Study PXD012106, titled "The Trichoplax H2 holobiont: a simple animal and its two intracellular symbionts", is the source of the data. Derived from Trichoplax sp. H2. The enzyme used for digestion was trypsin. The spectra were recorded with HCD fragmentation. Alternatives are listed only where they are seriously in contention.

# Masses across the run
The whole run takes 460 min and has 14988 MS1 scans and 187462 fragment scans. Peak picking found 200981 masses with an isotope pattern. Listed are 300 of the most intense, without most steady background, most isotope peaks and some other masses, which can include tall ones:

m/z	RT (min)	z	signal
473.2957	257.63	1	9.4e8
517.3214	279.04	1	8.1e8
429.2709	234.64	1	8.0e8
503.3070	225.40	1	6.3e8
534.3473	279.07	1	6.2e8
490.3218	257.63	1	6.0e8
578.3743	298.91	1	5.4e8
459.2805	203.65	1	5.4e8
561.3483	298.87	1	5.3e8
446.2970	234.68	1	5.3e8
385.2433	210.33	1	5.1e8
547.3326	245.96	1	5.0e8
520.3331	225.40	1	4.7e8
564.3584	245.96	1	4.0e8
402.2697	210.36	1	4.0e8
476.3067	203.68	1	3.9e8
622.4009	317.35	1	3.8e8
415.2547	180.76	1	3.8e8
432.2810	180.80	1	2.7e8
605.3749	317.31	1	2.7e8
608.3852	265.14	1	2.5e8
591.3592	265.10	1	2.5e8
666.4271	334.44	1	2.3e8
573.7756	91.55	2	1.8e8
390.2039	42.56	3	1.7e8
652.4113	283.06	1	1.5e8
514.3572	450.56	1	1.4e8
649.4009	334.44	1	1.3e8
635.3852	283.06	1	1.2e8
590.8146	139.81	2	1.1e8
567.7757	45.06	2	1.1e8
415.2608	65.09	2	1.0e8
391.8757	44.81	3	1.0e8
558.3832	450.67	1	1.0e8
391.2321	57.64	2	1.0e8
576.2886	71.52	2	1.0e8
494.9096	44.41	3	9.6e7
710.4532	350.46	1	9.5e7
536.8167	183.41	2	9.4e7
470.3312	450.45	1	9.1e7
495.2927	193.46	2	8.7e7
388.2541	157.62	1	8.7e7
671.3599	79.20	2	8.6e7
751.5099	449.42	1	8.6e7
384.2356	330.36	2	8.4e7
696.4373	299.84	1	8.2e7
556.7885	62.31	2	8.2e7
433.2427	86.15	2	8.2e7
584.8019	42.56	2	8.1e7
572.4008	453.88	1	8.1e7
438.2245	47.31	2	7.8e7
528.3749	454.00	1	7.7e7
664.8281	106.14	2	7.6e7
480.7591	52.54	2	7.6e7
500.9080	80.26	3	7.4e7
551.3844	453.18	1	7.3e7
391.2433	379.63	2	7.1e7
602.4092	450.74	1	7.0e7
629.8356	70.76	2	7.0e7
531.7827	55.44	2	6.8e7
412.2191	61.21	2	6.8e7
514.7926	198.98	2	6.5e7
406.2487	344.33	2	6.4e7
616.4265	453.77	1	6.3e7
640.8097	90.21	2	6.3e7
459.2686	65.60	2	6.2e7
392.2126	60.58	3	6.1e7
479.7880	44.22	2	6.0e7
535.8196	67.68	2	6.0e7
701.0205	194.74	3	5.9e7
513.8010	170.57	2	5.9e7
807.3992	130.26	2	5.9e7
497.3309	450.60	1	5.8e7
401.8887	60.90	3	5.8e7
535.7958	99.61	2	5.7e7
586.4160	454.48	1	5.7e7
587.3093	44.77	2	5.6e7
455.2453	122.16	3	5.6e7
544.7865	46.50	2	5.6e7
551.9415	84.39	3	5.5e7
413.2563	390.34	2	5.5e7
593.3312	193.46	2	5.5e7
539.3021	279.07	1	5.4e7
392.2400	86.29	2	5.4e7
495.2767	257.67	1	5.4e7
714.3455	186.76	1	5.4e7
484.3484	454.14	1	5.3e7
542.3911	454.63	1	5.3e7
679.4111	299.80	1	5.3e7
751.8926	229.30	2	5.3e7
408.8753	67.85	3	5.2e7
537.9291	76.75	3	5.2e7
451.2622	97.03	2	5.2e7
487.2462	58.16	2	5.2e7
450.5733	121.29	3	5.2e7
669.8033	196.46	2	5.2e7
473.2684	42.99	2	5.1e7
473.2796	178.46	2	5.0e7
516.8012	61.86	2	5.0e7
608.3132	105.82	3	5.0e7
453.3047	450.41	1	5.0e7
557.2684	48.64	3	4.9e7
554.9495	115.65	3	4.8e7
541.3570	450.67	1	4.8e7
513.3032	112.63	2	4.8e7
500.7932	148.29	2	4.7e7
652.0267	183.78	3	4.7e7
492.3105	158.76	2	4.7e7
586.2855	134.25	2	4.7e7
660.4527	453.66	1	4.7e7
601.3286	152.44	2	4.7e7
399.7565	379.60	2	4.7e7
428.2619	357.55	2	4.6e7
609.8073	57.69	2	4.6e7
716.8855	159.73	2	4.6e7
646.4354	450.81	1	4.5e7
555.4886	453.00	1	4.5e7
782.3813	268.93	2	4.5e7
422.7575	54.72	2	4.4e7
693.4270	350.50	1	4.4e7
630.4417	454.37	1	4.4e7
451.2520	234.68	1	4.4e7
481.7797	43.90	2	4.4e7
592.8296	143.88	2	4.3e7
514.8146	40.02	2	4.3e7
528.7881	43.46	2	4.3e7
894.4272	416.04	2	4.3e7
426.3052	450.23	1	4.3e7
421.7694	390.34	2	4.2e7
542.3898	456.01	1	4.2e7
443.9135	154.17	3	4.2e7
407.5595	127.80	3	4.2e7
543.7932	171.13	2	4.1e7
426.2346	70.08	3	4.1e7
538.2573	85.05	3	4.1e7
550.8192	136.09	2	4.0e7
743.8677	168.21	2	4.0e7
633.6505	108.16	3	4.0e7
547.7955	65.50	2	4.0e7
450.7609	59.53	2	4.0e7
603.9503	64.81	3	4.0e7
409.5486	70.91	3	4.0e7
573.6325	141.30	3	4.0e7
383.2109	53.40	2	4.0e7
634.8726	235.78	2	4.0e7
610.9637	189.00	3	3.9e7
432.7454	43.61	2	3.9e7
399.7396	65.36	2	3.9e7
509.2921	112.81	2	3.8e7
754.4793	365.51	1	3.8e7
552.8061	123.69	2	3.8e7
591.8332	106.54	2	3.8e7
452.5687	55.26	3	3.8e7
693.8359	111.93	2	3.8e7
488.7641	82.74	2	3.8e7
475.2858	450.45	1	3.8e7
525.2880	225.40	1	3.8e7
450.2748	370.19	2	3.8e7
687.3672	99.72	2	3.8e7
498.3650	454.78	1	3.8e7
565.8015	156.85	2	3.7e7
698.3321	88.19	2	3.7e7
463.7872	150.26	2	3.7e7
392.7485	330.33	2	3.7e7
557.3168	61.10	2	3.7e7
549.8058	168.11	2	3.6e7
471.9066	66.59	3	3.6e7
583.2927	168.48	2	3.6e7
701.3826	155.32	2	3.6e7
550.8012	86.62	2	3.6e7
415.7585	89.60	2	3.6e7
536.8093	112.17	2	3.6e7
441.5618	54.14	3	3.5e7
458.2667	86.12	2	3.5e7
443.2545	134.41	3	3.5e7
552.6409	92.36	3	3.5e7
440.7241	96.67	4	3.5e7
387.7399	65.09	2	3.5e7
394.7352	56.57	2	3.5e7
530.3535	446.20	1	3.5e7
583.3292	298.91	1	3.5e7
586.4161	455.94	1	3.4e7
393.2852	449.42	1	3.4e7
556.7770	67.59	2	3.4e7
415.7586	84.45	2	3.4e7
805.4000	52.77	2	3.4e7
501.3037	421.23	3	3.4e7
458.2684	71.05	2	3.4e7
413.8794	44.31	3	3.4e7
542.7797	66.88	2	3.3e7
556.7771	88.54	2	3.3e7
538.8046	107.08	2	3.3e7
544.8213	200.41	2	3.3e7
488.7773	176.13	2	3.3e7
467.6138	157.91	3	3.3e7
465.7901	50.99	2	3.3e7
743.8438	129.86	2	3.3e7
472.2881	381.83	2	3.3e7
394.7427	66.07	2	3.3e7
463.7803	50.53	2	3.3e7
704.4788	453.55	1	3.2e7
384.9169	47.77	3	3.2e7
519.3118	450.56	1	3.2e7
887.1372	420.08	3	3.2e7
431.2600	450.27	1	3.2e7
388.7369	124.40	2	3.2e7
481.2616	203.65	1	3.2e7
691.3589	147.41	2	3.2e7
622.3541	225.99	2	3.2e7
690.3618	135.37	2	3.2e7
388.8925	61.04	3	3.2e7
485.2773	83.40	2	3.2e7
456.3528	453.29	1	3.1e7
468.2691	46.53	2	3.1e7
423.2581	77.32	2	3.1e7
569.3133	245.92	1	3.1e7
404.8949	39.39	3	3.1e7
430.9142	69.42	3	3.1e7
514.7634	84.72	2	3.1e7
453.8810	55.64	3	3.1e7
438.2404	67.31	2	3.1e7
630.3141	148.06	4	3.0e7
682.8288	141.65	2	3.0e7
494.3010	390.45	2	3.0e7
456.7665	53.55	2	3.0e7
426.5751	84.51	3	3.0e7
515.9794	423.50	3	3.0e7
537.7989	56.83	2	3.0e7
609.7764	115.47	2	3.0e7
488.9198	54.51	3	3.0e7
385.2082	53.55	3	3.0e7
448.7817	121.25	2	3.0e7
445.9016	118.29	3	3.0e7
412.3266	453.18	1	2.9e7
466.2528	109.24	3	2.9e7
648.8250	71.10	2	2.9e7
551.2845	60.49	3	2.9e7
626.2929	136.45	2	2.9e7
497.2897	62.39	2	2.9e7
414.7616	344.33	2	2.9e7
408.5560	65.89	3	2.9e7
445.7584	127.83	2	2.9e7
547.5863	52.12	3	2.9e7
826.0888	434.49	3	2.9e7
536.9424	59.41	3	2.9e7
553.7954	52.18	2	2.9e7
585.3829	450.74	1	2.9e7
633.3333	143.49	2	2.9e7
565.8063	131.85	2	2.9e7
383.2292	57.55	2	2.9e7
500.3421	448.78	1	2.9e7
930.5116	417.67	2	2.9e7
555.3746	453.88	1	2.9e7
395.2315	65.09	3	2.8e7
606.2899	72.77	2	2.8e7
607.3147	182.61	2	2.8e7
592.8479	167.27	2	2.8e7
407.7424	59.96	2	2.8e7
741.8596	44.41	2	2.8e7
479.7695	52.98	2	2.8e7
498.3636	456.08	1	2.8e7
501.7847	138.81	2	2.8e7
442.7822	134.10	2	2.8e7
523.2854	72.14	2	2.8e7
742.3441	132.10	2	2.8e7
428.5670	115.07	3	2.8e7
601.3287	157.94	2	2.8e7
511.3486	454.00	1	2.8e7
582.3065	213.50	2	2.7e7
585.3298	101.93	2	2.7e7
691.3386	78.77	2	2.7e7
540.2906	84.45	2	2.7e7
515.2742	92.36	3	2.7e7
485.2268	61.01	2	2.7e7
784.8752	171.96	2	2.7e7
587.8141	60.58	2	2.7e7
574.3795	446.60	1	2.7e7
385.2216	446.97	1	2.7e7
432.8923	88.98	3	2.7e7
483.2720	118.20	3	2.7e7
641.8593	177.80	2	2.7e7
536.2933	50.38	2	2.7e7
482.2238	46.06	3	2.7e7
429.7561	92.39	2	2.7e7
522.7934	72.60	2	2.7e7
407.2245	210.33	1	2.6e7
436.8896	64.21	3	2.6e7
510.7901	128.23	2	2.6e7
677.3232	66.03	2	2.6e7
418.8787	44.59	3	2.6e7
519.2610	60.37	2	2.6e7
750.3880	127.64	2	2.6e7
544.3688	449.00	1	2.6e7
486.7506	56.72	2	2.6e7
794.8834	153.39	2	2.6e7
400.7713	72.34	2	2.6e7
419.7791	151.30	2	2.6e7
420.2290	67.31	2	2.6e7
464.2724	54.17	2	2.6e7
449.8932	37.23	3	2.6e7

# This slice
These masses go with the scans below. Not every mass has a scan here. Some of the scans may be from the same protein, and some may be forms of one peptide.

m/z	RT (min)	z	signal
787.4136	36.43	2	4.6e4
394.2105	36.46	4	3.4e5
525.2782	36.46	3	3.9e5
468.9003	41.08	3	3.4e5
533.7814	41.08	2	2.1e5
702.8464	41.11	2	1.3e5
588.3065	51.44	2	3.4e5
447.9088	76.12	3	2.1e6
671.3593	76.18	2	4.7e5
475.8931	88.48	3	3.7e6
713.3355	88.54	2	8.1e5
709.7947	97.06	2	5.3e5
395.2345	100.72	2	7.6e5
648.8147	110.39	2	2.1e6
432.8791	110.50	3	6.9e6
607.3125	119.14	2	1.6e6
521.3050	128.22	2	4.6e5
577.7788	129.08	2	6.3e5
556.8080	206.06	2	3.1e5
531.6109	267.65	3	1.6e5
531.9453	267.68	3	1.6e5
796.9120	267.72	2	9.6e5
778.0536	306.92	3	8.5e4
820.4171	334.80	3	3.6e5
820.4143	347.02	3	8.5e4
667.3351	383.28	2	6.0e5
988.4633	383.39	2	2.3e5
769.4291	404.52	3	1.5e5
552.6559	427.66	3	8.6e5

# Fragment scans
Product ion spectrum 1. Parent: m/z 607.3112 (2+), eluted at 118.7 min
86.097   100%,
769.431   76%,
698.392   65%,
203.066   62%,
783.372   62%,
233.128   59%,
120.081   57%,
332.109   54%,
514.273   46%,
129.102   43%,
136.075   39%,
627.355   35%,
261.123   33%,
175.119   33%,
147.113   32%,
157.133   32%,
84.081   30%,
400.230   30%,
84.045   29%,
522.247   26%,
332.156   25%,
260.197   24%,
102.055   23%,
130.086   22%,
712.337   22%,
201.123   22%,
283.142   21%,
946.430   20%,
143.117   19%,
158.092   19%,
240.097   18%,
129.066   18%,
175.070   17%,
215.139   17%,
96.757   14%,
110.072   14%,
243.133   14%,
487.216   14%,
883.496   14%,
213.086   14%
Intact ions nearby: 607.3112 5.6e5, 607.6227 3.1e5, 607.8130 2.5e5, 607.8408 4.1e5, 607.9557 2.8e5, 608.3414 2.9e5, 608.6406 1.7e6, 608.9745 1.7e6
First choice: SDELAAINPQR, firm
From: glutathione transferase (TRIADDRAFT_37840, B3RZD9, Trichoplax adhaerens)
Identified fragments: 86.097 = imm L/I, 769.431 = y7, 698.392 = y6, 203.066 = b2, 332.109 = b3, 514.273 = y4, 627.355 = y5, 175.119 = y1, 400.230 = y3, 84.045 = imm E-18, 102.055 = imm E, 158.092 = y1-17, 175.070 = a2, 215.139 = int. EL-28, 243.133 = int. EL

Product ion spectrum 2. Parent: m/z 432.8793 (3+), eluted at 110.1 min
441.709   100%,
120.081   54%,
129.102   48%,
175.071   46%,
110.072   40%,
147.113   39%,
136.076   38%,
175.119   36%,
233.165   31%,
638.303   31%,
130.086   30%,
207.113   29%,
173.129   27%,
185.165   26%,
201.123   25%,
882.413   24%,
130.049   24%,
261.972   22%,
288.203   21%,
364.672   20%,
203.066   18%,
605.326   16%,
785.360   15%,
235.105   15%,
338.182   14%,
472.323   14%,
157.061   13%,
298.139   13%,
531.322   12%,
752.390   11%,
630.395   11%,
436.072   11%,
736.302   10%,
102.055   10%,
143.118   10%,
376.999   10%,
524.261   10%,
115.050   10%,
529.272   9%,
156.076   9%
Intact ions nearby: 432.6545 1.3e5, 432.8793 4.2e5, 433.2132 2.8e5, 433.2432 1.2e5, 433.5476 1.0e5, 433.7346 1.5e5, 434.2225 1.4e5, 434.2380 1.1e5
First choice: DSIVPGHEWEK, firm
From: Clathrin light chain (TRIADDRAFT_63622, B3RNA5, Trichoplax adhaerens)
Identified fragments: 441.709 = y7^2, 129.102 = y1-18, 175.071 = a2, 110.072 = imm H, 147.113 = y1, 130.086 = y1-17, 882.413 = y7, 364.672 = y5^2, 203.066 = b2, 785.360 = y6, 298.139 = b3-18, 736.302 = int. PGHEWE, 102.055 = imm E

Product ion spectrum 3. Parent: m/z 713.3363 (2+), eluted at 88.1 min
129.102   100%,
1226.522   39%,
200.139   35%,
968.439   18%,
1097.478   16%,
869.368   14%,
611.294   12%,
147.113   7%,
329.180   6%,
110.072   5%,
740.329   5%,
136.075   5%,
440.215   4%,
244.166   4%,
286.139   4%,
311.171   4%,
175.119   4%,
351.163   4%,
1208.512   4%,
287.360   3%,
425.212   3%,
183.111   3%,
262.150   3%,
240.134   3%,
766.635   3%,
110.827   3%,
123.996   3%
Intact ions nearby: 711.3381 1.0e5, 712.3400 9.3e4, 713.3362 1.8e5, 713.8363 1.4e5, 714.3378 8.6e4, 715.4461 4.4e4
First choice: AKEEVEEWYSR, firm
From: Clathrin light chain (TRIADDRAFT_63622, B3RNA5, Trichoplax adhaerens)
Identified fragments: 1226.522 = y9, 200.139 = b2, 968.439 = y7, 1097.478 = y8, 869.368 = y6, 611.294 = y4, 329.180 = b3, 740.329 = y5, 136.075 = imm Y, 440.215 = b4-18, 311.171 = b3-18, 175.119 = y1, 1208.512 = y9-18, 425.212 = y3, 183.111 = b2-17, 262.150 = y2

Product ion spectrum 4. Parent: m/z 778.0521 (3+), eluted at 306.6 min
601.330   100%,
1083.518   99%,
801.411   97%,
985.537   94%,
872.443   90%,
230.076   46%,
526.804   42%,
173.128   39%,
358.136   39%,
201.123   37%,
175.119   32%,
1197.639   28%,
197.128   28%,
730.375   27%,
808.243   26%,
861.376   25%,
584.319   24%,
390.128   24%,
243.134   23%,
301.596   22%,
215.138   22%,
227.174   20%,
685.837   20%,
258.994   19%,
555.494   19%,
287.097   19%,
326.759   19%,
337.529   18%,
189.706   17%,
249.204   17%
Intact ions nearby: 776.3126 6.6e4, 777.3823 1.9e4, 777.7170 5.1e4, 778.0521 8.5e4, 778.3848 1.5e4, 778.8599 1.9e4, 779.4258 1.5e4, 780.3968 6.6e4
First choice: TVDPYADVAEADVIAAEPESIR as its M+1 isotope, good
From: Clathrin light chain (TRIADDRAFT_63622, B3RNA5, Trichoplax adhaerens)
Identified fragments: 601.330 = y5, 801.411 = y7, 985.537 = y9, 872.443 = y8, 173.128 = a2, 201.123 = b2, 175.119 = y1, 730.375 = y6

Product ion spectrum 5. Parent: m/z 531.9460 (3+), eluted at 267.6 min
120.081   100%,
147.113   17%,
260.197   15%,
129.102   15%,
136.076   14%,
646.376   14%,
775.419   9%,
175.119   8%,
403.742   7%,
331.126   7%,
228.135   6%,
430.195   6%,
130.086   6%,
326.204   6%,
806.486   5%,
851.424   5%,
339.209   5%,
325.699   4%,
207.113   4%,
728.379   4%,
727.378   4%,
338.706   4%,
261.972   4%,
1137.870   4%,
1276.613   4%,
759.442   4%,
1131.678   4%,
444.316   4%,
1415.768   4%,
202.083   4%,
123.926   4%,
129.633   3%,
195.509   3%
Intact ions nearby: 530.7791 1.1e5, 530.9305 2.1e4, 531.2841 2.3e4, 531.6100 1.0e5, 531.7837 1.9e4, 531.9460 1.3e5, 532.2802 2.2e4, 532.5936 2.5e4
First choice: DSQVQLFESDAILK as its M+1 isotope, firm
From: glutathione transferase (TRIADDRAFT_37840, B3RZD9, Trichoplax adhaerens)
Identified fragments: 120.081 = imm F, 147.113 = y1, 260.197 = y2, 129.102 = y1-18, 646.376 = y6, 775.419 = y7, 331.126 = b3, 228.135 = int. QV, 430.195 = b4, 130.086 = y1-17, 444.316 = y4

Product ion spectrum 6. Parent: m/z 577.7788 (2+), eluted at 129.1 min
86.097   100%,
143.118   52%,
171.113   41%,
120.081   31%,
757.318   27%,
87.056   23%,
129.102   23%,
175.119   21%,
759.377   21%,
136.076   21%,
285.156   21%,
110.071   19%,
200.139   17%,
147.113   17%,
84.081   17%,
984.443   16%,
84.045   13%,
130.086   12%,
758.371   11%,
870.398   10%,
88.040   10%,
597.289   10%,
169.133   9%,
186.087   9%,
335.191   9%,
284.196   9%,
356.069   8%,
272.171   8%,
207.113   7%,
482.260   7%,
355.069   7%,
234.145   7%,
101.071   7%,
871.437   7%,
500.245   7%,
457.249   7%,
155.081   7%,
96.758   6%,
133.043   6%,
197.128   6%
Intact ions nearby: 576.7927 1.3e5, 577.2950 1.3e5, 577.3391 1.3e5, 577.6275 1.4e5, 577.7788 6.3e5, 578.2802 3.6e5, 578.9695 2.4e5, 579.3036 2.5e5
First choice: VANLC[+57.0215]DFTSK, firm
From: Clathrin light chain (TRIADDRAFT_63622, B3RNA5, Trichoplax adhaerens)
Identified fragments: 86.097 = imm L/I, 143.118 = a2, 171.113 = b2, 120.081 = imm F, 757.318 = y6, 87.056 = imm N, 129.102 = y1-18, 285.156 = b3, 147.113 = y1, 84.081 = imm K-17, 984.443 = y8, 130.086 = y1-17, 870.398 = y7, 88.040 = imm D, 597.289 = y5, 186.087 = int. AN, 335.191 = y3, 482.260 = y4, 234.145 = y2, 133.043 = imm C(cam)

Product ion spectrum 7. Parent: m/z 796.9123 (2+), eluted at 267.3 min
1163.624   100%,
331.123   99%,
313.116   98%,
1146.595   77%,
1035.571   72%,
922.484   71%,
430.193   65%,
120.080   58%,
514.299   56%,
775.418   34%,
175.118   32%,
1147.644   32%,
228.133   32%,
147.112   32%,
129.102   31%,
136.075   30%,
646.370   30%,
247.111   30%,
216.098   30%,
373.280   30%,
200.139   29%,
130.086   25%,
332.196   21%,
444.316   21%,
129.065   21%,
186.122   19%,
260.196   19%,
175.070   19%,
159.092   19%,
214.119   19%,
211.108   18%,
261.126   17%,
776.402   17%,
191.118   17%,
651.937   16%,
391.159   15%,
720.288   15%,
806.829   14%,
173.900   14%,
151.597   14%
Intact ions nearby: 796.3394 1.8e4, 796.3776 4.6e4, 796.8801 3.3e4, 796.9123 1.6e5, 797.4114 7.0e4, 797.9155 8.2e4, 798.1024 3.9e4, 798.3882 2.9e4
First choice: DSQVQLFESDAILK, firm
From: glutathione transferase (TRIADDRAFT_37840, B3RZD9, Trichoplax adhaerens)
Identified fragments: 1163.624 = y10, 331.123 = b3, 313.116 = b3-18, 1146.595 = y10-17, 1035.571 = y9, 922.484 = y8, 430.193 = b4, 120.080 = imm F, 775.418 = y7, 228.133 = int. QV, 147.112 = y1, 129.102 = y1-18, 646.370 = y6, 216.098 = int. SQ, 373.280 = y3, 200.139 = int. QV-28, 130.086 = y1-17, 444.316 = y4, 260.196 = y2, 175.070 = a2

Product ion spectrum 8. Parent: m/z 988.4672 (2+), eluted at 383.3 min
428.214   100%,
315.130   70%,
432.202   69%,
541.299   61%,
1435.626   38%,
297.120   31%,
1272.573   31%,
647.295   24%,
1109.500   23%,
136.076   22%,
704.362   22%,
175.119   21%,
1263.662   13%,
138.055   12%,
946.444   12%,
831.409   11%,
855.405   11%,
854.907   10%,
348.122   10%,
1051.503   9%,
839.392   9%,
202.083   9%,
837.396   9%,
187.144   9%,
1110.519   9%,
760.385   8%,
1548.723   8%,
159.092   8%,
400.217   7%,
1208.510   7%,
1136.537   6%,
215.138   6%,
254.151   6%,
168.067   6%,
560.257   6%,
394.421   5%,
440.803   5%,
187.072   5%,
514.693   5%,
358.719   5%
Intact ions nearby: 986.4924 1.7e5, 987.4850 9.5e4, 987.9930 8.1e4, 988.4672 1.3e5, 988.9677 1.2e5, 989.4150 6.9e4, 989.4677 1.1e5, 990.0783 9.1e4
First choice: [+42.0106]-ASNLIYYYDAISQPC[+57.0215]R, firm
From: glutathione transferase (TRIADDRAFT_37840, B3RZD9, Trichoplax adhaerens)
Identified fragments: 428.214 = b4, 315.130 = b3, 432.202 = y3, 541.299 = b5, 1435.626 = y11, 297.120 = b3-18, 1272.573 = y10, 647.295 = y5, 1109.500 = y9, 136.076 = imm Y, 704.362 = b6, 175.119 = y1, 946.444 = y8, 831.409 = y7, 202.083 = int. SN, 760.385 = y6, 1548.723 = y12, 400.217 = a4, 560.257 = y4, 187.072 = int. DA

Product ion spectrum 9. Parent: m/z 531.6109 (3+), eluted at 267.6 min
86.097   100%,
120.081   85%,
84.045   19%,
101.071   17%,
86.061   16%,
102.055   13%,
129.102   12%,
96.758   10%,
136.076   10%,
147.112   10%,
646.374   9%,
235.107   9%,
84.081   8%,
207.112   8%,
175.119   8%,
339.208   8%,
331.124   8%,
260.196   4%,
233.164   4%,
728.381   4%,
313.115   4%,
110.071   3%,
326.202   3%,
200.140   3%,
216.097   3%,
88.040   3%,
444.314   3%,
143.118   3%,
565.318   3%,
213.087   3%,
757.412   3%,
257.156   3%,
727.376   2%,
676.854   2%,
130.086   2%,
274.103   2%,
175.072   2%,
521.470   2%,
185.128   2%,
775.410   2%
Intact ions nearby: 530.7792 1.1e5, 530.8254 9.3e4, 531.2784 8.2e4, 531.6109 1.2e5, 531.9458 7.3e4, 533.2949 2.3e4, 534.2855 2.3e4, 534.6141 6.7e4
The same neutral mass as scan 7, at another charge and at about the same time. Shared peaks include scan 7's b3, y1, y2, y4, y6 and y7.
First choice: DSQVQLFESDAILK, good
From: glutathione transferase (TRIADDRAFT_37840, B3RZD9, Trichoplax adhaerens)
Identified fragments: 86.097 = imm L/I, 120.081 = imm F, 84.045 = imm E-18, 101.071 = imm Q, 102.055 = imm E, 129.102 = y1-18, 147.112 = y1, 646.374 = y6, 84.081 = imm K-17, 331.124 = b3, 260.196 = y2, 313.115 = b3-18, 216.097 = int. SQ, 88.040 = a1, 444.314 = y4, 757.412 = y7-18, 130.086 = y1-17, 274.103 = int. SDA, 175.072 = a2, 185.128 = int. AI, 775.410 = y7

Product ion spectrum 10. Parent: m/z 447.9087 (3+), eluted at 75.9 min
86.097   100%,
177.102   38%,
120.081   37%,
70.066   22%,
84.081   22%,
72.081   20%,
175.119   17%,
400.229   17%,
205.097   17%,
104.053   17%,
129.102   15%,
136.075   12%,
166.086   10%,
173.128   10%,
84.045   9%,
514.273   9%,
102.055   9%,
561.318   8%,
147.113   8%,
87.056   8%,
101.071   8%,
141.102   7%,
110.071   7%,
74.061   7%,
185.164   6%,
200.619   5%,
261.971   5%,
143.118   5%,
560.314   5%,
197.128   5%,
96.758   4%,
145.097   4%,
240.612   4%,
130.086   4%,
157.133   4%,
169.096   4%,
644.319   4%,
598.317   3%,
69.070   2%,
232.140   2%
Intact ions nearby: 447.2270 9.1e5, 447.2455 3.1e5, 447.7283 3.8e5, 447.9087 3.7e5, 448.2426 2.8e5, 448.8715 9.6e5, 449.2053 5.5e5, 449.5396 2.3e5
Relative to scan 1, this peptide measures about 128.10 Da heavier. The peaks in common include scan 1's y1, y3 and y4.
First choice: KSDELAAINPQR, good
From: glutathione transferase (TRIADDRAFT_37840, B3RZD9, Trichoplax adhaerens)
Identified fragments: 86.097 = imm L/I, 70.066 = imm P, 84.081 = imm K-17, 175.119 = y1, 400.229 = y3, 166.086 = b3^2, 84.045 = imm E-18, 514.273 = y4, 102.055 = imm E, 87.056 = imm N, 101.071 = imm Q, 200.619 = y3^2, 644.319 = b6

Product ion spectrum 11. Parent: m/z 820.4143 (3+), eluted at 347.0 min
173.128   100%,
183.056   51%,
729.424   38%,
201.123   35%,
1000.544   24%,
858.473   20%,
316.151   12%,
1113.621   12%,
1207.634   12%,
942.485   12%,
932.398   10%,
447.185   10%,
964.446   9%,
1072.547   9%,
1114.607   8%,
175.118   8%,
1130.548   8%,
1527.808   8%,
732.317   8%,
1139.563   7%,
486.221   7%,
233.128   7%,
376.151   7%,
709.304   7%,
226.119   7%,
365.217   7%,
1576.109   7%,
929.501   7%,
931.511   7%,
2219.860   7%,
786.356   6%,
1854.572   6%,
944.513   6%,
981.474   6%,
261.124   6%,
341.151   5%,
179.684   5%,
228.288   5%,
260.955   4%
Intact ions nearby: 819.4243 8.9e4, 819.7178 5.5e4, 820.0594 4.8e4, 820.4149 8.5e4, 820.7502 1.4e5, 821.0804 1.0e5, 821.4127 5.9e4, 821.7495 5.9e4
First choice: TVDPYADVAEADVIAAEPESIRK, good
From: Clathrin light chain (TRIADDRAFT_63622, B3RNA5, Trichoplax adhaerens)
Identified fragments: 173.128 = a2, 729.424 = y6, 201.123 = b2, 1000.544 = y9, 858.473 = y7, 316.151 = b3, 1113.621 = y10, 942.485 = y18^2, 447.185 = int. DPYA, 1072.547 = y20^2, 1527.808 = y14, 233.128 = int. PY-28, 376.151 = int. DPY, 365.217 = y6^2, 929.501 = y8, 261.124 = int. PY

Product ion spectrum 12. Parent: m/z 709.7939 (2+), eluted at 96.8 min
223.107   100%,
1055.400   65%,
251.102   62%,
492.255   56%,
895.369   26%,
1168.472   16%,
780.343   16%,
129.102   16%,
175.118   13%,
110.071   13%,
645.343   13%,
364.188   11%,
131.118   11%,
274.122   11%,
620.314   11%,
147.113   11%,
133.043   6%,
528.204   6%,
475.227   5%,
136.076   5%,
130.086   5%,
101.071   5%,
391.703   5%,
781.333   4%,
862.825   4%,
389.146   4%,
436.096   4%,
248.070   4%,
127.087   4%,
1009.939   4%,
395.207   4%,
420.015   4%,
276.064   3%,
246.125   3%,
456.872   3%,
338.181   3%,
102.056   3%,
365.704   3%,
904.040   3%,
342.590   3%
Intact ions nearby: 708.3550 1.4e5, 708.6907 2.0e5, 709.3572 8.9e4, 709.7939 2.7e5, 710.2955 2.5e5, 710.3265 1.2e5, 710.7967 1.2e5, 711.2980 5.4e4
First choice: SYIC[+57.0215]DC[+57.0215]QPGYR, firm
From: Mucin-like protein (TRIADDRAFT_51368, B3RIU2, Trichoplax adhaerens)
Identified fragments: 223.107 = a2, 1055.400 = y8, 251.102 = b2, 492.255 = y4, 895.369 = y7, 780.343 = y6, 175.118 = y1, 364.188 = b3, 274.122 = int. IC[+57.0215], 620.314 = y5, 133.043 = imm C(cam), 528.204 = y8^2, 475.227 = y4-17, 136.076 = imm Y, 101.071 = imm Q, 389.146 = int. IC[+57.0215]D, 436.096 = int. C[+57.0215]DC[+57.0215], 248.070 = int. C[+57.0215]D-28, 395.207 = y3, 276.064 = int. C[+57.0215]D, 246.125 = int. IC[+57.0215]-28, 338.181 = y2

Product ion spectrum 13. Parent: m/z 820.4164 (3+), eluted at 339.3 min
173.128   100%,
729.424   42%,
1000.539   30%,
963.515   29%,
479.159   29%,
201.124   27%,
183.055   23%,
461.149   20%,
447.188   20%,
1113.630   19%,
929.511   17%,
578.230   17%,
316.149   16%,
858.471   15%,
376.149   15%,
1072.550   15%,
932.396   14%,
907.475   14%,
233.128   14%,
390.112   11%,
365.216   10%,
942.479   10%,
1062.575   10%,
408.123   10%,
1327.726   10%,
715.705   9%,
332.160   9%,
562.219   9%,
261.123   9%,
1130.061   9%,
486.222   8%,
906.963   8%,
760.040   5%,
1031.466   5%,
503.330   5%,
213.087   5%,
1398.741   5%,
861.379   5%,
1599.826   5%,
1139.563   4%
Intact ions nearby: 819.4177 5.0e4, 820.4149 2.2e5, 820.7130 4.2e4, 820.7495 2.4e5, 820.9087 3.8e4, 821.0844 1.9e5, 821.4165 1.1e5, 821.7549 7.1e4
The same precursor as scan 11, but 8 min earlier. Shared peaks include scan 11's y6, y6^2, y7, y8, y9, y10, y18^2 and y20^2.
First choice: TVDPYADVAEADVIAAEPESIRK, firm
From: Clathrin light chain (TRIADDRAFT_63622, B3RNA5, Trichoplax adhaerens)
Identified fragments: 173.128 = a2, 729.424 = y6, 1000.539 = y9, 201.124 = b2, 447.188 = int. DPYA, 1113.630 = y10, 929.511 = y8, 316.149 = b3, 858.471 = y7, 376.149 = int. DPY, 1072.550 = y20^2, 233.128 = int. PY-28, 365.216 = y6^2, 942.479 = y18^2, 1327.726 = y12, 332.160 = int. PYA, 261.123 = int. PY, 1130.061 = y21^2, 906.963 = y17^2, 503.330 = y4, 213.087 = int. DP, 1398.741 = y13

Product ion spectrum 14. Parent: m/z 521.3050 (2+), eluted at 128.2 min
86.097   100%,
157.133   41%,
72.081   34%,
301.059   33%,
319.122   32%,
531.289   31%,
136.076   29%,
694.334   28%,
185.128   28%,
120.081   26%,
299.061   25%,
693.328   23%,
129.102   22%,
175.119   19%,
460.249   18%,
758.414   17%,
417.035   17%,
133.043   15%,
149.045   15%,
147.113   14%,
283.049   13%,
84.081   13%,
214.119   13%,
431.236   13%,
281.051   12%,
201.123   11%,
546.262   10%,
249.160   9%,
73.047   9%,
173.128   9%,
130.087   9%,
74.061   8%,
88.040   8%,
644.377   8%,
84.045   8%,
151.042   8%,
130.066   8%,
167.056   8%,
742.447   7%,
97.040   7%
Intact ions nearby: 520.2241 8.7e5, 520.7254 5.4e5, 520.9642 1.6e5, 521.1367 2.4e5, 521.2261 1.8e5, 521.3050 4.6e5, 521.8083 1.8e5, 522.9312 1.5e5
First choice: ALVNIAPTSR, firm
From: Protein kinase domain-containing protein (TRIADDRAFT_18343, B3RJN0, Trichoplax adhaerens)
Identified fragments: 86.097 = imm L/I, 157.133 = a2, 72.081 = imm V, 531.289 = y5, 185.128 = b2, 175.119 = y1, 460.249 = y4, 758.414 = y7, 74.061 = imm T, 644.377 = y6

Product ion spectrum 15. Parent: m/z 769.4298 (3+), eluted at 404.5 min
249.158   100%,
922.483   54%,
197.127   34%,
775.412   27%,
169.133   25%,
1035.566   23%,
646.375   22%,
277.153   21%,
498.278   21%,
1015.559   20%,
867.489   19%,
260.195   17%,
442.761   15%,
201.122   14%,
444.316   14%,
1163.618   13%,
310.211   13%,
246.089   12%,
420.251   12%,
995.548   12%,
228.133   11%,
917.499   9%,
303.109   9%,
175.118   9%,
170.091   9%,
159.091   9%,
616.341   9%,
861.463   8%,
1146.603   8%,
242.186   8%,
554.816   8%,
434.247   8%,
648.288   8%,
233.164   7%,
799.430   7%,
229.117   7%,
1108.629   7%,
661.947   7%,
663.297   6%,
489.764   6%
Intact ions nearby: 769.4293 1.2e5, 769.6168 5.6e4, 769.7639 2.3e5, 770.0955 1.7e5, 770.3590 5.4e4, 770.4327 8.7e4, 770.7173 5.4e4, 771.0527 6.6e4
Relative to scan 9, this peptide measures about 713.46 Da heavier. Shared peaks include scan 9's y2, y4, y6 and y7.
First choice: YLPVIKDSQVQLFESDAILK, good
From: glutathione transferase (TRIADDRAFT_37840, B3RZD9, Trichoplax adhaerens)
Identified fragments: 249.158 = a2, 922.483 = y8, 197.127 = int. PV, 775.412 = y7, 169.133 = int. PV-28, 1035.566 = y9, 646.375 = y6, 277.153 = b2, 1015.559 = y18^2, 260.195 = y2, 444.316 = y4, 1163.618 = y10, 310.211 = int. LPV, 228.133 = int. QV, 917.499 = y16^2, 1146.603 = y10-17, 242.186 = y2-18

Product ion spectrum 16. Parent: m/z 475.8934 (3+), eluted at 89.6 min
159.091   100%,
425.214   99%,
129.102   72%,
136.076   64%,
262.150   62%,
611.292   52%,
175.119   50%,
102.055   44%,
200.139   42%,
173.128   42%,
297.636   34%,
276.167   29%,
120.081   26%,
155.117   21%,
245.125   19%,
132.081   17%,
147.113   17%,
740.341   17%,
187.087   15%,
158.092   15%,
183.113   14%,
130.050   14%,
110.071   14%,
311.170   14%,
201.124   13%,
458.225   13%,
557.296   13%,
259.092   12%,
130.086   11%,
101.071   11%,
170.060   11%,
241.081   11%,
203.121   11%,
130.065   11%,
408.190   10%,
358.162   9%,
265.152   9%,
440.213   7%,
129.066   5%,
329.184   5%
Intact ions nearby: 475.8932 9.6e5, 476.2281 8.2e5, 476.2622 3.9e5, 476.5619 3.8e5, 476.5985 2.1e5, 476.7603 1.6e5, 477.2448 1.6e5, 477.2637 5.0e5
Same neutral mass as scan 3, at another charge. The peaks in common include scan 3's b2, b3, y1, y2, y3, y4 and y5.
First choice: AKEEVEEWYSR, firm
From: Clathrin light chain (TRIADDRAFT_63622, B3RNA5, Trichoplax adhaerens)
Identified fragments: 159.091 = imm W, 425.214 = y3, 136.076 = imm Y, 262.150 = y2, 611.292 = y4, 175.119 = y1, 102.055 = imm E, 200.139 = b2, 297.636 = y4-17^2, 245.125 = y2-17, 740.341 = y5, 158.092 = y1-17, 183.113 = b2-17, 311.170 = b3-18, 458.225 = b4, 557.296 = b5, 259.092 = int. EE, 241.081 = int. EE-18, 408.190 = b7^2, 358.162 = int. EEV, 440.213 = b4-18, 329.184 = b3

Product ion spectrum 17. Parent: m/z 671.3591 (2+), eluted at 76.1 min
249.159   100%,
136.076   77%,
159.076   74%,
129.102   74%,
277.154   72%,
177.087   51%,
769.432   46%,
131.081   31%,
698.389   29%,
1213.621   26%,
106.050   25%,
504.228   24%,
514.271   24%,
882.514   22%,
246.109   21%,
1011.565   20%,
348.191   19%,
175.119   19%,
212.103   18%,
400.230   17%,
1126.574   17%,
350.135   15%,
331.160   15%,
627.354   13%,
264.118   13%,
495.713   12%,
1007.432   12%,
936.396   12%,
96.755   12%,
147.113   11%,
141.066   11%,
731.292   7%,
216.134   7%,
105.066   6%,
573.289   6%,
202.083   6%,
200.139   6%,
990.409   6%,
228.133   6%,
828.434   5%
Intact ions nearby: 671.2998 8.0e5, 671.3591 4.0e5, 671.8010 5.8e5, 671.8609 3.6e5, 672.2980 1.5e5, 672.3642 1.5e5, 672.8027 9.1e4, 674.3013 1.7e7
The same neutral mass as scan 10, at another charge and at about the same time. Recurring here: scan 10's y1, y3 and y4.
First choice: KSDELAAINPQR, firm
From: glutathione transferase (TRIADDRAFT_37840, B3RZD9, Trichoplax adhaerens)
Identified fragments: 769.432 = y7, 698.389 = y6, 1213.621 = y11, 514.271 = y4, 882.514 = y8, 1011.565 = y9, 175.119 = y1, 400.230 = y3, 1126.574 = y10, 331.160 = b3, 627.354 = y5, 216.134 = b2, 573.289 = b5, 828.434 = b8

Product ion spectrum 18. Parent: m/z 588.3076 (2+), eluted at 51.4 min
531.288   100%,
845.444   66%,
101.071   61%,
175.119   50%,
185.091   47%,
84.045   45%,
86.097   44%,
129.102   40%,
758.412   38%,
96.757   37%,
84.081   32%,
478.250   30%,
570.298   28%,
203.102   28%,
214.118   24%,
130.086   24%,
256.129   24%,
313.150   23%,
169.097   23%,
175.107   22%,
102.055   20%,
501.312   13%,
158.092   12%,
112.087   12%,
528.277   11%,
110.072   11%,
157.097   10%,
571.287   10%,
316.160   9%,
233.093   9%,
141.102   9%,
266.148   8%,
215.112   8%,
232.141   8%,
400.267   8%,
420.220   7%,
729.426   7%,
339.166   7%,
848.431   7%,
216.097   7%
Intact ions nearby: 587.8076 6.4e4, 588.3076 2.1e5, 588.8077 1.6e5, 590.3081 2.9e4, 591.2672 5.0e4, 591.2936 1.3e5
First choice: TTQSGGLPATSR, fair
From: Core Histone H2A/H2B/H3 domain-containing protein (TRIADDRAFT_53301, B3RNV3, Trichoplax adhaerens), if the peptide is right
Identified fragments: 531.288 = y5, 845.444 = y9, 101.071 = imm Q, 175.119 = y1, 185.091 = b2-18, 84.045 = imm Q-17, 86.097 = imm L/I, 758.412 = y8, 478.250 = y10-18^2, 203.102 = b2, 313.150 = b3-18, 169.097 = int. PA, 175.107 = a2, 158.092 = y1-17, 112.087 = imm R-17, 141.102 = int. PA-28, 216.097 = int. QS

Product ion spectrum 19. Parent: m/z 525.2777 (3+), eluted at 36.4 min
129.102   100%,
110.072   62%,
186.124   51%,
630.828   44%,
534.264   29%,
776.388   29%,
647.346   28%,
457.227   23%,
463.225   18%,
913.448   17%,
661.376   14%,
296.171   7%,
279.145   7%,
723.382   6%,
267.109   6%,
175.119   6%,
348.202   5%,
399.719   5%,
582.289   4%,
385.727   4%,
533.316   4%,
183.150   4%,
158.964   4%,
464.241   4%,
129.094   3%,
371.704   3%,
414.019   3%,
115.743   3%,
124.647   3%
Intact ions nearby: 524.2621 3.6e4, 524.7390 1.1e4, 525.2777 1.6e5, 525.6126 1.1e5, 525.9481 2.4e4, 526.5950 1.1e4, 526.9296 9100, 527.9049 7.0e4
First choice: GAGKPIHHEIAGSGSR, firm
From: Mucin-like protein (TRIADDRAFT_51368, B3RIU2, Trichoplax adhaerens)
Identified fragments: 110.072 = imm H, 186.124 = int. GK, 630.828 = y12^2, 534.264 = y6, 776.388 = y8, 647.346 = y7, 457.227 = y9^2, 463.225 = y5, 913.448 = y9, 661.376 = b7, 296.171 = b4-18, 723.382 = y14^2, 267.109 = int. HE, 175.119 = y1, 348.202 = int. PIH, 399.719 = b8^2, 464.241 = b9^2

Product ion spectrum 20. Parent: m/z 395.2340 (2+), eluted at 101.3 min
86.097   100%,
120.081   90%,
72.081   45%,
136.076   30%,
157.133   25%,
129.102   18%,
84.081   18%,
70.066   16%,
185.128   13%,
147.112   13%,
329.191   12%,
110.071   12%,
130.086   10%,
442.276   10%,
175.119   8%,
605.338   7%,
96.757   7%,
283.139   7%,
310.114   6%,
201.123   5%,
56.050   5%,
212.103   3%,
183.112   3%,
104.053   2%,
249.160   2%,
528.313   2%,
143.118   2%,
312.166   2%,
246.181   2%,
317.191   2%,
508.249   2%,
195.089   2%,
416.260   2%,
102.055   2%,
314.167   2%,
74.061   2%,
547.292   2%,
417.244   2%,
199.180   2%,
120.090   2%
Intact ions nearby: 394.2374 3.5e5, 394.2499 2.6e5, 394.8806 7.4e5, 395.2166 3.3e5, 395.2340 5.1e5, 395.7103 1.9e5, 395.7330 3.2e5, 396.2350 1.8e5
First choice: LAYLGPR, good
From: glutathione transferase (TRIADDRAFT_37840, B3RZD9, Trichoplax adhaerens)
Identified fragments: 86.097 = imm L/I, 136.076 = imm Y, 157.133 = a2, 70.066 = imm P, 185.128 = b2, 329.191 = y3, 442.276 = y4, 175.119 = y1, 605.338 = y5, 312.166 = y3-17

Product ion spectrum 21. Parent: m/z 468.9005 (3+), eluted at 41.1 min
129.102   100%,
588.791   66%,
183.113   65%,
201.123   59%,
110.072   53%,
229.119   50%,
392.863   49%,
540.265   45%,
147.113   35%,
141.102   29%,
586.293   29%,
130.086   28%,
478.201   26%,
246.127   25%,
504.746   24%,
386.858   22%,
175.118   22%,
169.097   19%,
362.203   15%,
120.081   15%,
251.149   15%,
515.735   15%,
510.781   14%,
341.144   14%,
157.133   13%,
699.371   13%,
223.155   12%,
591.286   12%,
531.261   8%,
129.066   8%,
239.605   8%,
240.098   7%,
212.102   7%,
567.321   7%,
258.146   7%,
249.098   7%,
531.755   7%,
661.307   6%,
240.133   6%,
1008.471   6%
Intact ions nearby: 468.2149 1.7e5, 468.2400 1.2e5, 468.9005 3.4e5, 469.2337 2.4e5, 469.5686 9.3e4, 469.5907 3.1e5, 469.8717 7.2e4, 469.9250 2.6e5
First choice: LDPAGDHISHSQK, firm
From: Mucin-like protein (TRIADDRAFT_51368, B3RIU2, Trichoplax adhaerens)
Identified fragments: 129.102 = y1-18, 588.791 = y11^2, 201.123 = a2, 110.072 = imm H, 229.119 = b2, 392.863 = y11^3, 540.265 = y10^2, 147.113 = y1, 141.102 = int. PA-28, 586.293 = y5, 130.086 = y1-17, 478.201 = int. PAGDH, 504.746 = y9^2, 169.097 = int. PA, 362.203 = y3, 251.149 = int. HI, 341.144 = int. DPAG, 699.371 = y6, 223.155 = int. HI-28, 591.286 = int. PAGDHI, 531.261 = y10-18^2, 129.066 = int. AG, 258.146 = y2-17, 531.755 = y10-17^2

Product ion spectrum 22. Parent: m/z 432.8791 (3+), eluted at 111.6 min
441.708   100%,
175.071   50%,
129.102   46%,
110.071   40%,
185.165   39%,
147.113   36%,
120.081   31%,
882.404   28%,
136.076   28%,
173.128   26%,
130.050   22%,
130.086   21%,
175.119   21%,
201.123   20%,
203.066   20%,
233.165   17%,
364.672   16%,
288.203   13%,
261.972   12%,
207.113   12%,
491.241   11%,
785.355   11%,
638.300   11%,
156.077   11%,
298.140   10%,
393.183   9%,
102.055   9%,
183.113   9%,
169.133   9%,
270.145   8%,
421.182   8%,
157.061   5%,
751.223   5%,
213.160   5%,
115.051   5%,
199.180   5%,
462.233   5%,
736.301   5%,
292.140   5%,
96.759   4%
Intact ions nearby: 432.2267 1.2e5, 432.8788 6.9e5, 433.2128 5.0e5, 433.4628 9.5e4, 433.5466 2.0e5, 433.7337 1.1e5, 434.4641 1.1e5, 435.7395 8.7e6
Same precursor as scan 2, but 2 min later. Shared peaks include that scan's b2, y1, y5^2, y6, y7 and y7^2.
First choice: DSIVPGHEWEK, firm
From: Clathrin light chain (TRIADDRAFT_63622, B3RNA5, Trichoplax adhaerens)
Identified fragments: 441.708 = y7^2, 175.071 = a2, 129.102 = y1-18, 110.071 = imm H, 185.165 = int. IV-28, 147.113 = y1, 882.404 = y7, 173.128 = int. SI-28, 130.086 = y1-17, 201.123 = int. SI, 203.066 = b2, 364.672 = y5^2, 491.241 = y8^2, 785.355 = y6, 298.140 = b3-18, 393.183 = y6^2, 102.055 = imm E, 183.113 = int. SI-18, 421.182 = int. PGHE, 213.160 = int. IV, 462.233 = y3, 736.301 = int. PGHEWE, 292.140 = int. PGH

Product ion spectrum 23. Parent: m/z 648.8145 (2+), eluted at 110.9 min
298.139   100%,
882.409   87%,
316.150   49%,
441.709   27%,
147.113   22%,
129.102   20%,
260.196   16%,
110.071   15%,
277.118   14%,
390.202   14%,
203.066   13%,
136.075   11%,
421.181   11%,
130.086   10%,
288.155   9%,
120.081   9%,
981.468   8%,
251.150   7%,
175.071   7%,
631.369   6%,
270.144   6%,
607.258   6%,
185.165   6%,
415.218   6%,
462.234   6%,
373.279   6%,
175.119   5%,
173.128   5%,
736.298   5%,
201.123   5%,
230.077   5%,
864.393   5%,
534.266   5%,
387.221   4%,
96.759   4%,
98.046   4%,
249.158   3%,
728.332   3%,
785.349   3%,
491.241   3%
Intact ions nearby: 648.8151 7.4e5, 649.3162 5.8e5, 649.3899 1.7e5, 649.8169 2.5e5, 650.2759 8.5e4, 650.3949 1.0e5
Same neutral mass as scan 22, at another charge. Recurring here: scan 22's b2, y1, y3, y6, y7, y7^2 and y8^2.
First choice: DSIVPGHEWEK, firm
From: Clathrin light chain (TRIADDRAFT_63622, B3RNA5, Trichoplax adhaerens)
Identified fragments: 298.139 = b3-18, 882.409 = y7, 316.150 = b3, 441.709 = y7^2, 147.113 = y1, 129.102 = y1-18, 110.071 = imm H, 203.066 = b2, 421.181 = int. PGHE, 130.086 = y1-17, 288.155 = a3, 981.468 = y8, 175.071 = a2, 607.258 = int. PGHEW, 415.218 = b4, 462.234 = y3, 173.128 = int. SI-28, 736.298 = int. PGHEWE, 201.123 = int. SI, 864.393 = y7-18, 387.221 = a4, 728.332 = y5, 785.349 = y6, 491.241 = y8^2

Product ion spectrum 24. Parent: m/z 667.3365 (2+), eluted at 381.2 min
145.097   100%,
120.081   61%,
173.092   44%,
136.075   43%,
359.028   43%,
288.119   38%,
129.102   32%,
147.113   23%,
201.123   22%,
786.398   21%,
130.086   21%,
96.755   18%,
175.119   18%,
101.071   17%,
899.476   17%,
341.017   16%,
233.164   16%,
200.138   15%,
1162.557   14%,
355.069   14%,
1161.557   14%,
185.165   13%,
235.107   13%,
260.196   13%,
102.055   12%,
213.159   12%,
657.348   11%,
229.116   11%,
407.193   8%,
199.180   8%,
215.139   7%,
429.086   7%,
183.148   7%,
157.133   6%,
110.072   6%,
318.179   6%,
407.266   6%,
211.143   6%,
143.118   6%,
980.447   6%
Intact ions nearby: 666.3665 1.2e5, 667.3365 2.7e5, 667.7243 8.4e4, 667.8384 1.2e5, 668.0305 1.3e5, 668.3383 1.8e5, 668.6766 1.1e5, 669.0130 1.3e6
First choice: TADFIESYFLK, firm
From: glutathione transferase (TRIADDRAFT_37840, B3RZD9, Trichoplax adhaerens)
Identified fragments: 145.097 = a2, 120.081 = imm F, 173.092 = b2, 136.075 = imm Y, 288.119 = b3, 129.102 = y1-18, 147.113 = y1, 786.398 = y6, 130.086 = y1-17, 899.476 = y7, 260.196 = y2, 102.055 = imm E, 657.348 = y5, 407.266 = y3

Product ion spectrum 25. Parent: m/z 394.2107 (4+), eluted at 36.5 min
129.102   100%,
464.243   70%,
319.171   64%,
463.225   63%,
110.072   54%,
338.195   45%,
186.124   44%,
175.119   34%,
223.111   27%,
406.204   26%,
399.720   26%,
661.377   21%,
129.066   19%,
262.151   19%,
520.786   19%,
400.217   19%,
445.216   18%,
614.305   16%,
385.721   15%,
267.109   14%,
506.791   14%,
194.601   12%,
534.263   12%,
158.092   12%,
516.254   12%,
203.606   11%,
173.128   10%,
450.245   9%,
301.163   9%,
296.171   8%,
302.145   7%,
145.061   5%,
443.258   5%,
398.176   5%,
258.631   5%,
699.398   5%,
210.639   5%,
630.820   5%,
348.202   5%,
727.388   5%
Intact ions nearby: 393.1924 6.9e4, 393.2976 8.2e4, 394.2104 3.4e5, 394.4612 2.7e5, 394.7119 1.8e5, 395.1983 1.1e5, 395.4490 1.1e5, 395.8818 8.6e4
The same neutral mass as scan 19, at another charge and at about the same time. Recurring here: that scan's b7, b8^2, b9^2, y1, y5, y6 and y12^2.
First choice: GAGKPIHHEIAGSGSR, firm
From: Mucin-like protein (TRIADDRAFT_51368, B3RIU2, Trichoplax adhaerens)
Identified fragments: 464.243 = b9^2, 319.171 = y3, 463.225 = y5, 110.072 = imm H, 186.124 = int. GK, 175.119 = y1, 223.111 = y5-18^2, 406.204 = y4, 399.720 = b8^2, 661.377 = b7, 129.066 = b2, 262.151 = y2, 520.786 = b10^2, 445.216 = y5-18, 614.305 = int. PIHHE, 267.109 = int. HE, 194.601 = y4-18^2, 534.263 = y6, 158.092 = a3, 516.254 = y6-18, 203.606 = y4^2, 301.163 = y3-18, 296.171 = b4-18, 302.145 = y3-17, 145.061 = int. GS, 258.631 = y6-18^2, 630.820 = y12^2, 348.202 = int. PIH, 727.388 = int. PIHHEI

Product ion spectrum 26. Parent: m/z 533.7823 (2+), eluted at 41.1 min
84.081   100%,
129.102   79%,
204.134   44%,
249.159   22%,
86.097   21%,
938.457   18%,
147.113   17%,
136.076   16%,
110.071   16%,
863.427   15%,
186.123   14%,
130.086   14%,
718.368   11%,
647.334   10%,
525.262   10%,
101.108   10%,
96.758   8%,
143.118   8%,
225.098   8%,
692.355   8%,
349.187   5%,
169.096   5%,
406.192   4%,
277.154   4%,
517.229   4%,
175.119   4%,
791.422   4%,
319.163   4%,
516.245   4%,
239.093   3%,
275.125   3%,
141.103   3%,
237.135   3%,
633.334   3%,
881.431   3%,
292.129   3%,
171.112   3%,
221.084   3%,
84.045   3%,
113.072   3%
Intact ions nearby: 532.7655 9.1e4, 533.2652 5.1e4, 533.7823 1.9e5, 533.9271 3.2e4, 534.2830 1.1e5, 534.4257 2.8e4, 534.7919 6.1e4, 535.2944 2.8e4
First choice: KGYALQSDGK, firm
From: Mucin-like protein (TRIADDRAFT_51368, B3RIU2, Trichoplax adhaerens)
Identified fragments: 84.081 = imm K-17, 129.102 = y1-18, 204.134 = y2, 86.097 = imm L/I, 938.457 = y9, 147.113 = y1, 136.076 = imm Y, 863.427 = b8, 186.123 = b2, 130.086 = y1-17, 718.368 = y7, 647.334 = y6, 525.262 = parent-17^2, 101.108 = a1, 349.187 = b3, 169.096 = b2-17, 406.192 = y4, 517.229 = y5-17, 319.163 = y3, 516.245 = y5-18, 881.431 = y8, 292.129 = int. GYA, 84.045 = imm Q-17

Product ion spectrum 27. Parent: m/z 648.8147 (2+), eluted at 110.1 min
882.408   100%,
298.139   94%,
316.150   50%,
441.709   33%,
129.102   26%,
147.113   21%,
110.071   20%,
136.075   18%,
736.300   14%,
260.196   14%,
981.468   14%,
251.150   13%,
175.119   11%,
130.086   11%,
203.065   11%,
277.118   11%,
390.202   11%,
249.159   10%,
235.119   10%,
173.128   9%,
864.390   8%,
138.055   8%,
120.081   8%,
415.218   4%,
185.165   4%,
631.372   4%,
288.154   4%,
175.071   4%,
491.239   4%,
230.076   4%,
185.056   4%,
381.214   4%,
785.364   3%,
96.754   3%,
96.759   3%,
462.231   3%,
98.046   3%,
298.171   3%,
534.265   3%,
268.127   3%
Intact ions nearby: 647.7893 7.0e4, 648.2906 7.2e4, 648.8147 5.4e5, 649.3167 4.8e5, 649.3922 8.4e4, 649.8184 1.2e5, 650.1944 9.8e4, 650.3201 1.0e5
Same precursor as scan 23. Recurring here: that scan's b4, y1, y3, y6, y7, y7^2, y8 and y8^2.
First choice: DSIVPGHEWEK, firm
From: Clathrin light chain (TRIADDRAFT_63622, B3RNA5, Trichoplax adhaerens)
Identified fragments: 882.408 = y7, 298.139 = b3-18, 316.150 = b3, 441.709 = y7^2, 129.102 = y1-18, 147.113 = y1, 110.071 = imm H, 736.300 = int. PGHEWE, 981.468 = y8, 130.086 = y1-17, 203.065 = b2, 864.390 = y7-18, 415.218 = b4, 288.154 = a3, 175.071 = a2, 491.239 = y8^2, 185.056 = b2-18, 785.364 = y6, 462.231 = y3

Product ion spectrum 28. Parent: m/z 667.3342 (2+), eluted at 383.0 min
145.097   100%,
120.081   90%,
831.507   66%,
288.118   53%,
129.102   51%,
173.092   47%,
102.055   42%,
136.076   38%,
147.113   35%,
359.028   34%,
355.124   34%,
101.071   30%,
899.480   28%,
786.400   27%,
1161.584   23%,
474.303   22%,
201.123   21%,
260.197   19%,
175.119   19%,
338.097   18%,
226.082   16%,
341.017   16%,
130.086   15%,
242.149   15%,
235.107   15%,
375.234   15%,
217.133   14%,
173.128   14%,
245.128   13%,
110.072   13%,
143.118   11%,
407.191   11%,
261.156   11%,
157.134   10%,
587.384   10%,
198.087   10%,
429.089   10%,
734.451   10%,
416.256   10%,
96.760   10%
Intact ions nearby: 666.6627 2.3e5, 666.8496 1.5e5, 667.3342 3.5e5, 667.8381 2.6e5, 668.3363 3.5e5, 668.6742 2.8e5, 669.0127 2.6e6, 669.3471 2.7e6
The same precursor as scan 24, but 2 min later. The peaks in common include scan 24's b2, b3, y1, y2, y6 and y7.
First choice: TADFIESYFLK, firm
From: glutathione transferase (TRIADDRAFT_37840, B3RZD9, Trichoplax adhaerens)
Identified fragments: 145.097 = a2, 120.081 = imm F, 288.118 = b3, 129.102 = y1-18, 173.092 = b2, 102.055 = imm E, 136.076 = imm Y, 147.113 = y1, 899.480 = y7, 786.400 = y6, 1161.584 = y9, 260.197 = y2, 130.086 = y1-17

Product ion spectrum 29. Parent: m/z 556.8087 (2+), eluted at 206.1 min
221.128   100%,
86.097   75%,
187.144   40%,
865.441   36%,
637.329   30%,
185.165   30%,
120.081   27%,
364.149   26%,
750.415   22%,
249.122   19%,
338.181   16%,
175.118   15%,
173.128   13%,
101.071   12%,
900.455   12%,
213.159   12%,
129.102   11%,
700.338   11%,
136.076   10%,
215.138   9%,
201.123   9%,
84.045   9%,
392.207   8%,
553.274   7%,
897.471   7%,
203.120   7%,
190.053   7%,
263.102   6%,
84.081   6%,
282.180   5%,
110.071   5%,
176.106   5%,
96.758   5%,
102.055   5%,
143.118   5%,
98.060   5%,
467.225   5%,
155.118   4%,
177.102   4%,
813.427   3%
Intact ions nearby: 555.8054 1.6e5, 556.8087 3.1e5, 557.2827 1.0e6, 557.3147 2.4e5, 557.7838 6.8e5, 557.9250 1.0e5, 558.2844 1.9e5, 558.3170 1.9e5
First choice: VLSLFSGAYR, firm
From: glutathione transferase (TRIADDRAFT_37840, B3RZD9, Trichoplax adhaerens)
Identified fragments: 86.097 = imm L/I, 185.165 = a2, 120.081 = imm F, 338.181 = y2, 175.118 = y1, 900.455 = y8, 213.159 = b2, 700.338 = y6, 136.076 = imm Y, 553.274 = y5, 282.180 = b3-18, 813.427 = y7
Likely interfering peptide: TFDLGIEYR, 2+, precursor 557.28. Ions: 249.122 = b2, 364.149 = b3, 467.225 = y3, 637.329 = y5, 750.415 = y6, 865.441 = y7

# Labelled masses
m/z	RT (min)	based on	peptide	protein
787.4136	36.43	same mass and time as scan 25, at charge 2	GAGKPIHHEIAGSGSR	Mucin-like protein (B3RIU2)
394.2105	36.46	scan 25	GAGKPIHHEIAGSGSR	Mucin-like protein (B3RIU2)
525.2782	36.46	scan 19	GAGKPIHHEIAGSGSR	Mucin-like protein (B3RIU2)
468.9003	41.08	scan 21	LDPAGDHISHSQK	Mucin-like protein (B3RIU2)
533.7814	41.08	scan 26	KGYALQSDGK	Mucin-like protein (B3RIU2)
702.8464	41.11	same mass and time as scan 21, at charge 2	LDPAGDHISHSQK	Mucin-like protein (B3RIU2)
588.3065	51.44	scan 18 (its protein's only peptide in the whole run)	TTQSGGLPATSR (uncertain)	Core Histone H2A/H2B/H3 domain-containing protein (B3RNV3), if the peptide is right (rests on one peptide)
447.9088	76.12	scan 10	KSDELAAINPQR	glutathione transferase (B3RZD9)
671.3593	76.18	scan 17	KSDELAAINPQR	glutathione transferase (B3RZD9)
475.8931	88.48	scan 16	AKEEVEEWYSR	Clathrin light chain (B3RNA5)
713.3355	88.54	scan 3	AKEEVEEWYSR	Clathrin light chain (B3RNA5)
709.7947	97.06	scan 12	SYIC[+57.0215]DC[+57.0215]QPGYR	Mucin-like protein (B3RIU2)
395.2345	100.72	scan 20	LAYLGPR	glutathione transferase (B3RZD9)
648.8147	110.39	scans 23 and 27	DSIVPGHEWEK	Clathrin light chain (B3RNA5)
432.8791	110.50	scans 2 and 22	DSIVPGHEWEK	Clathrin light chain (B3RNA5)
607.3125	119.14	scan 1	SDELAAINPQR	glutathione transferase (B3RZD9)
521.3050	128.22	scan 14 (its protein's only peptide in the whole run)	ALVNIAPTSR	Protein kinase domain-containing protein (B3RJN0) (rests on one peptide)
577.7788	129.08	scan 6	VANLC[+57.0215]DFTSK	Clathrin light chain (B3RNA5)
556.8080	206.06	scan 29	VLSLFSGAYR	glutathione transferase (B3RZD9)
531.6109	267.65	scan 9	DSQVQLFESDAILK	glutathione transferase (B3RZD9)
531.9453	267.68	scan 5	DSQVQLFESDAILK as its M+1 isotope	glutathione transferase (B3RZD9)
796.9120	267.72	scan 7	DSQVQLFESDAILK	glutathione transferase (B3RZD9)
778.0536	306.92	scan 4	TVDPYADVAEADVIAAEPESIR as its M+1 isotope	Clathrin light chain (B3RNA5)
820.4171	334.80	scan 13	TVDPYADVAEADVIAAEPESIRK	Clathrin light chain (B3RNA5)
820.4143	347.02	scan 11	TVDPYADVAEADVIAAEPESIRK	Clathrin light chain (B3RNA5)
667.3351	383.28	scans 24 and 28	TADFIESYFLK	glutathione transferase (B3RZD9)
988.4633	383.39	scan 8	[+42.0106]-ASNLIYYYDAISQPC[+57.0215]R	glutathione transferase (B3RZD9)
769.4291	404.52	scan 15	YLPVIKDSQVQLFESDAILK	glutathione transferase (B3RZD9)
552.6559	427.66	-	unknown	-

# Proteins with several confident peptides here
- Scans 1, 5, 7, 8, 9, 10, 15, 17, 20, 24, 28 and 29: 8 peptides of glutathione transferase (TRIADDRAFT_37840, B3RZD9, Trichoplax adhaerens). These scans cover residues 2-17, 34-75, 119-125 and 146-156 of its 229 residues.
- Scans 2, 3, 4, 6, 11, 13, 16, 22, 23 and 27: 5 peptides of Clathrin light chain (TRIADDRAFT_63622, B3RNA5, Trichoplax adhaerens). These scans cover residues 42-64, 91-101 and 125-145 of its 180 residues.
- Scans 12, 19, 21, 25 and 26: 4 peptides of Mucin-like protein (TRIADDRAFT_51368, B3RIU2, Trichoplax adhaerens). These scans cover residues 295-310, 332-344, 953-963 and 1040-1049 of its 1487 residues.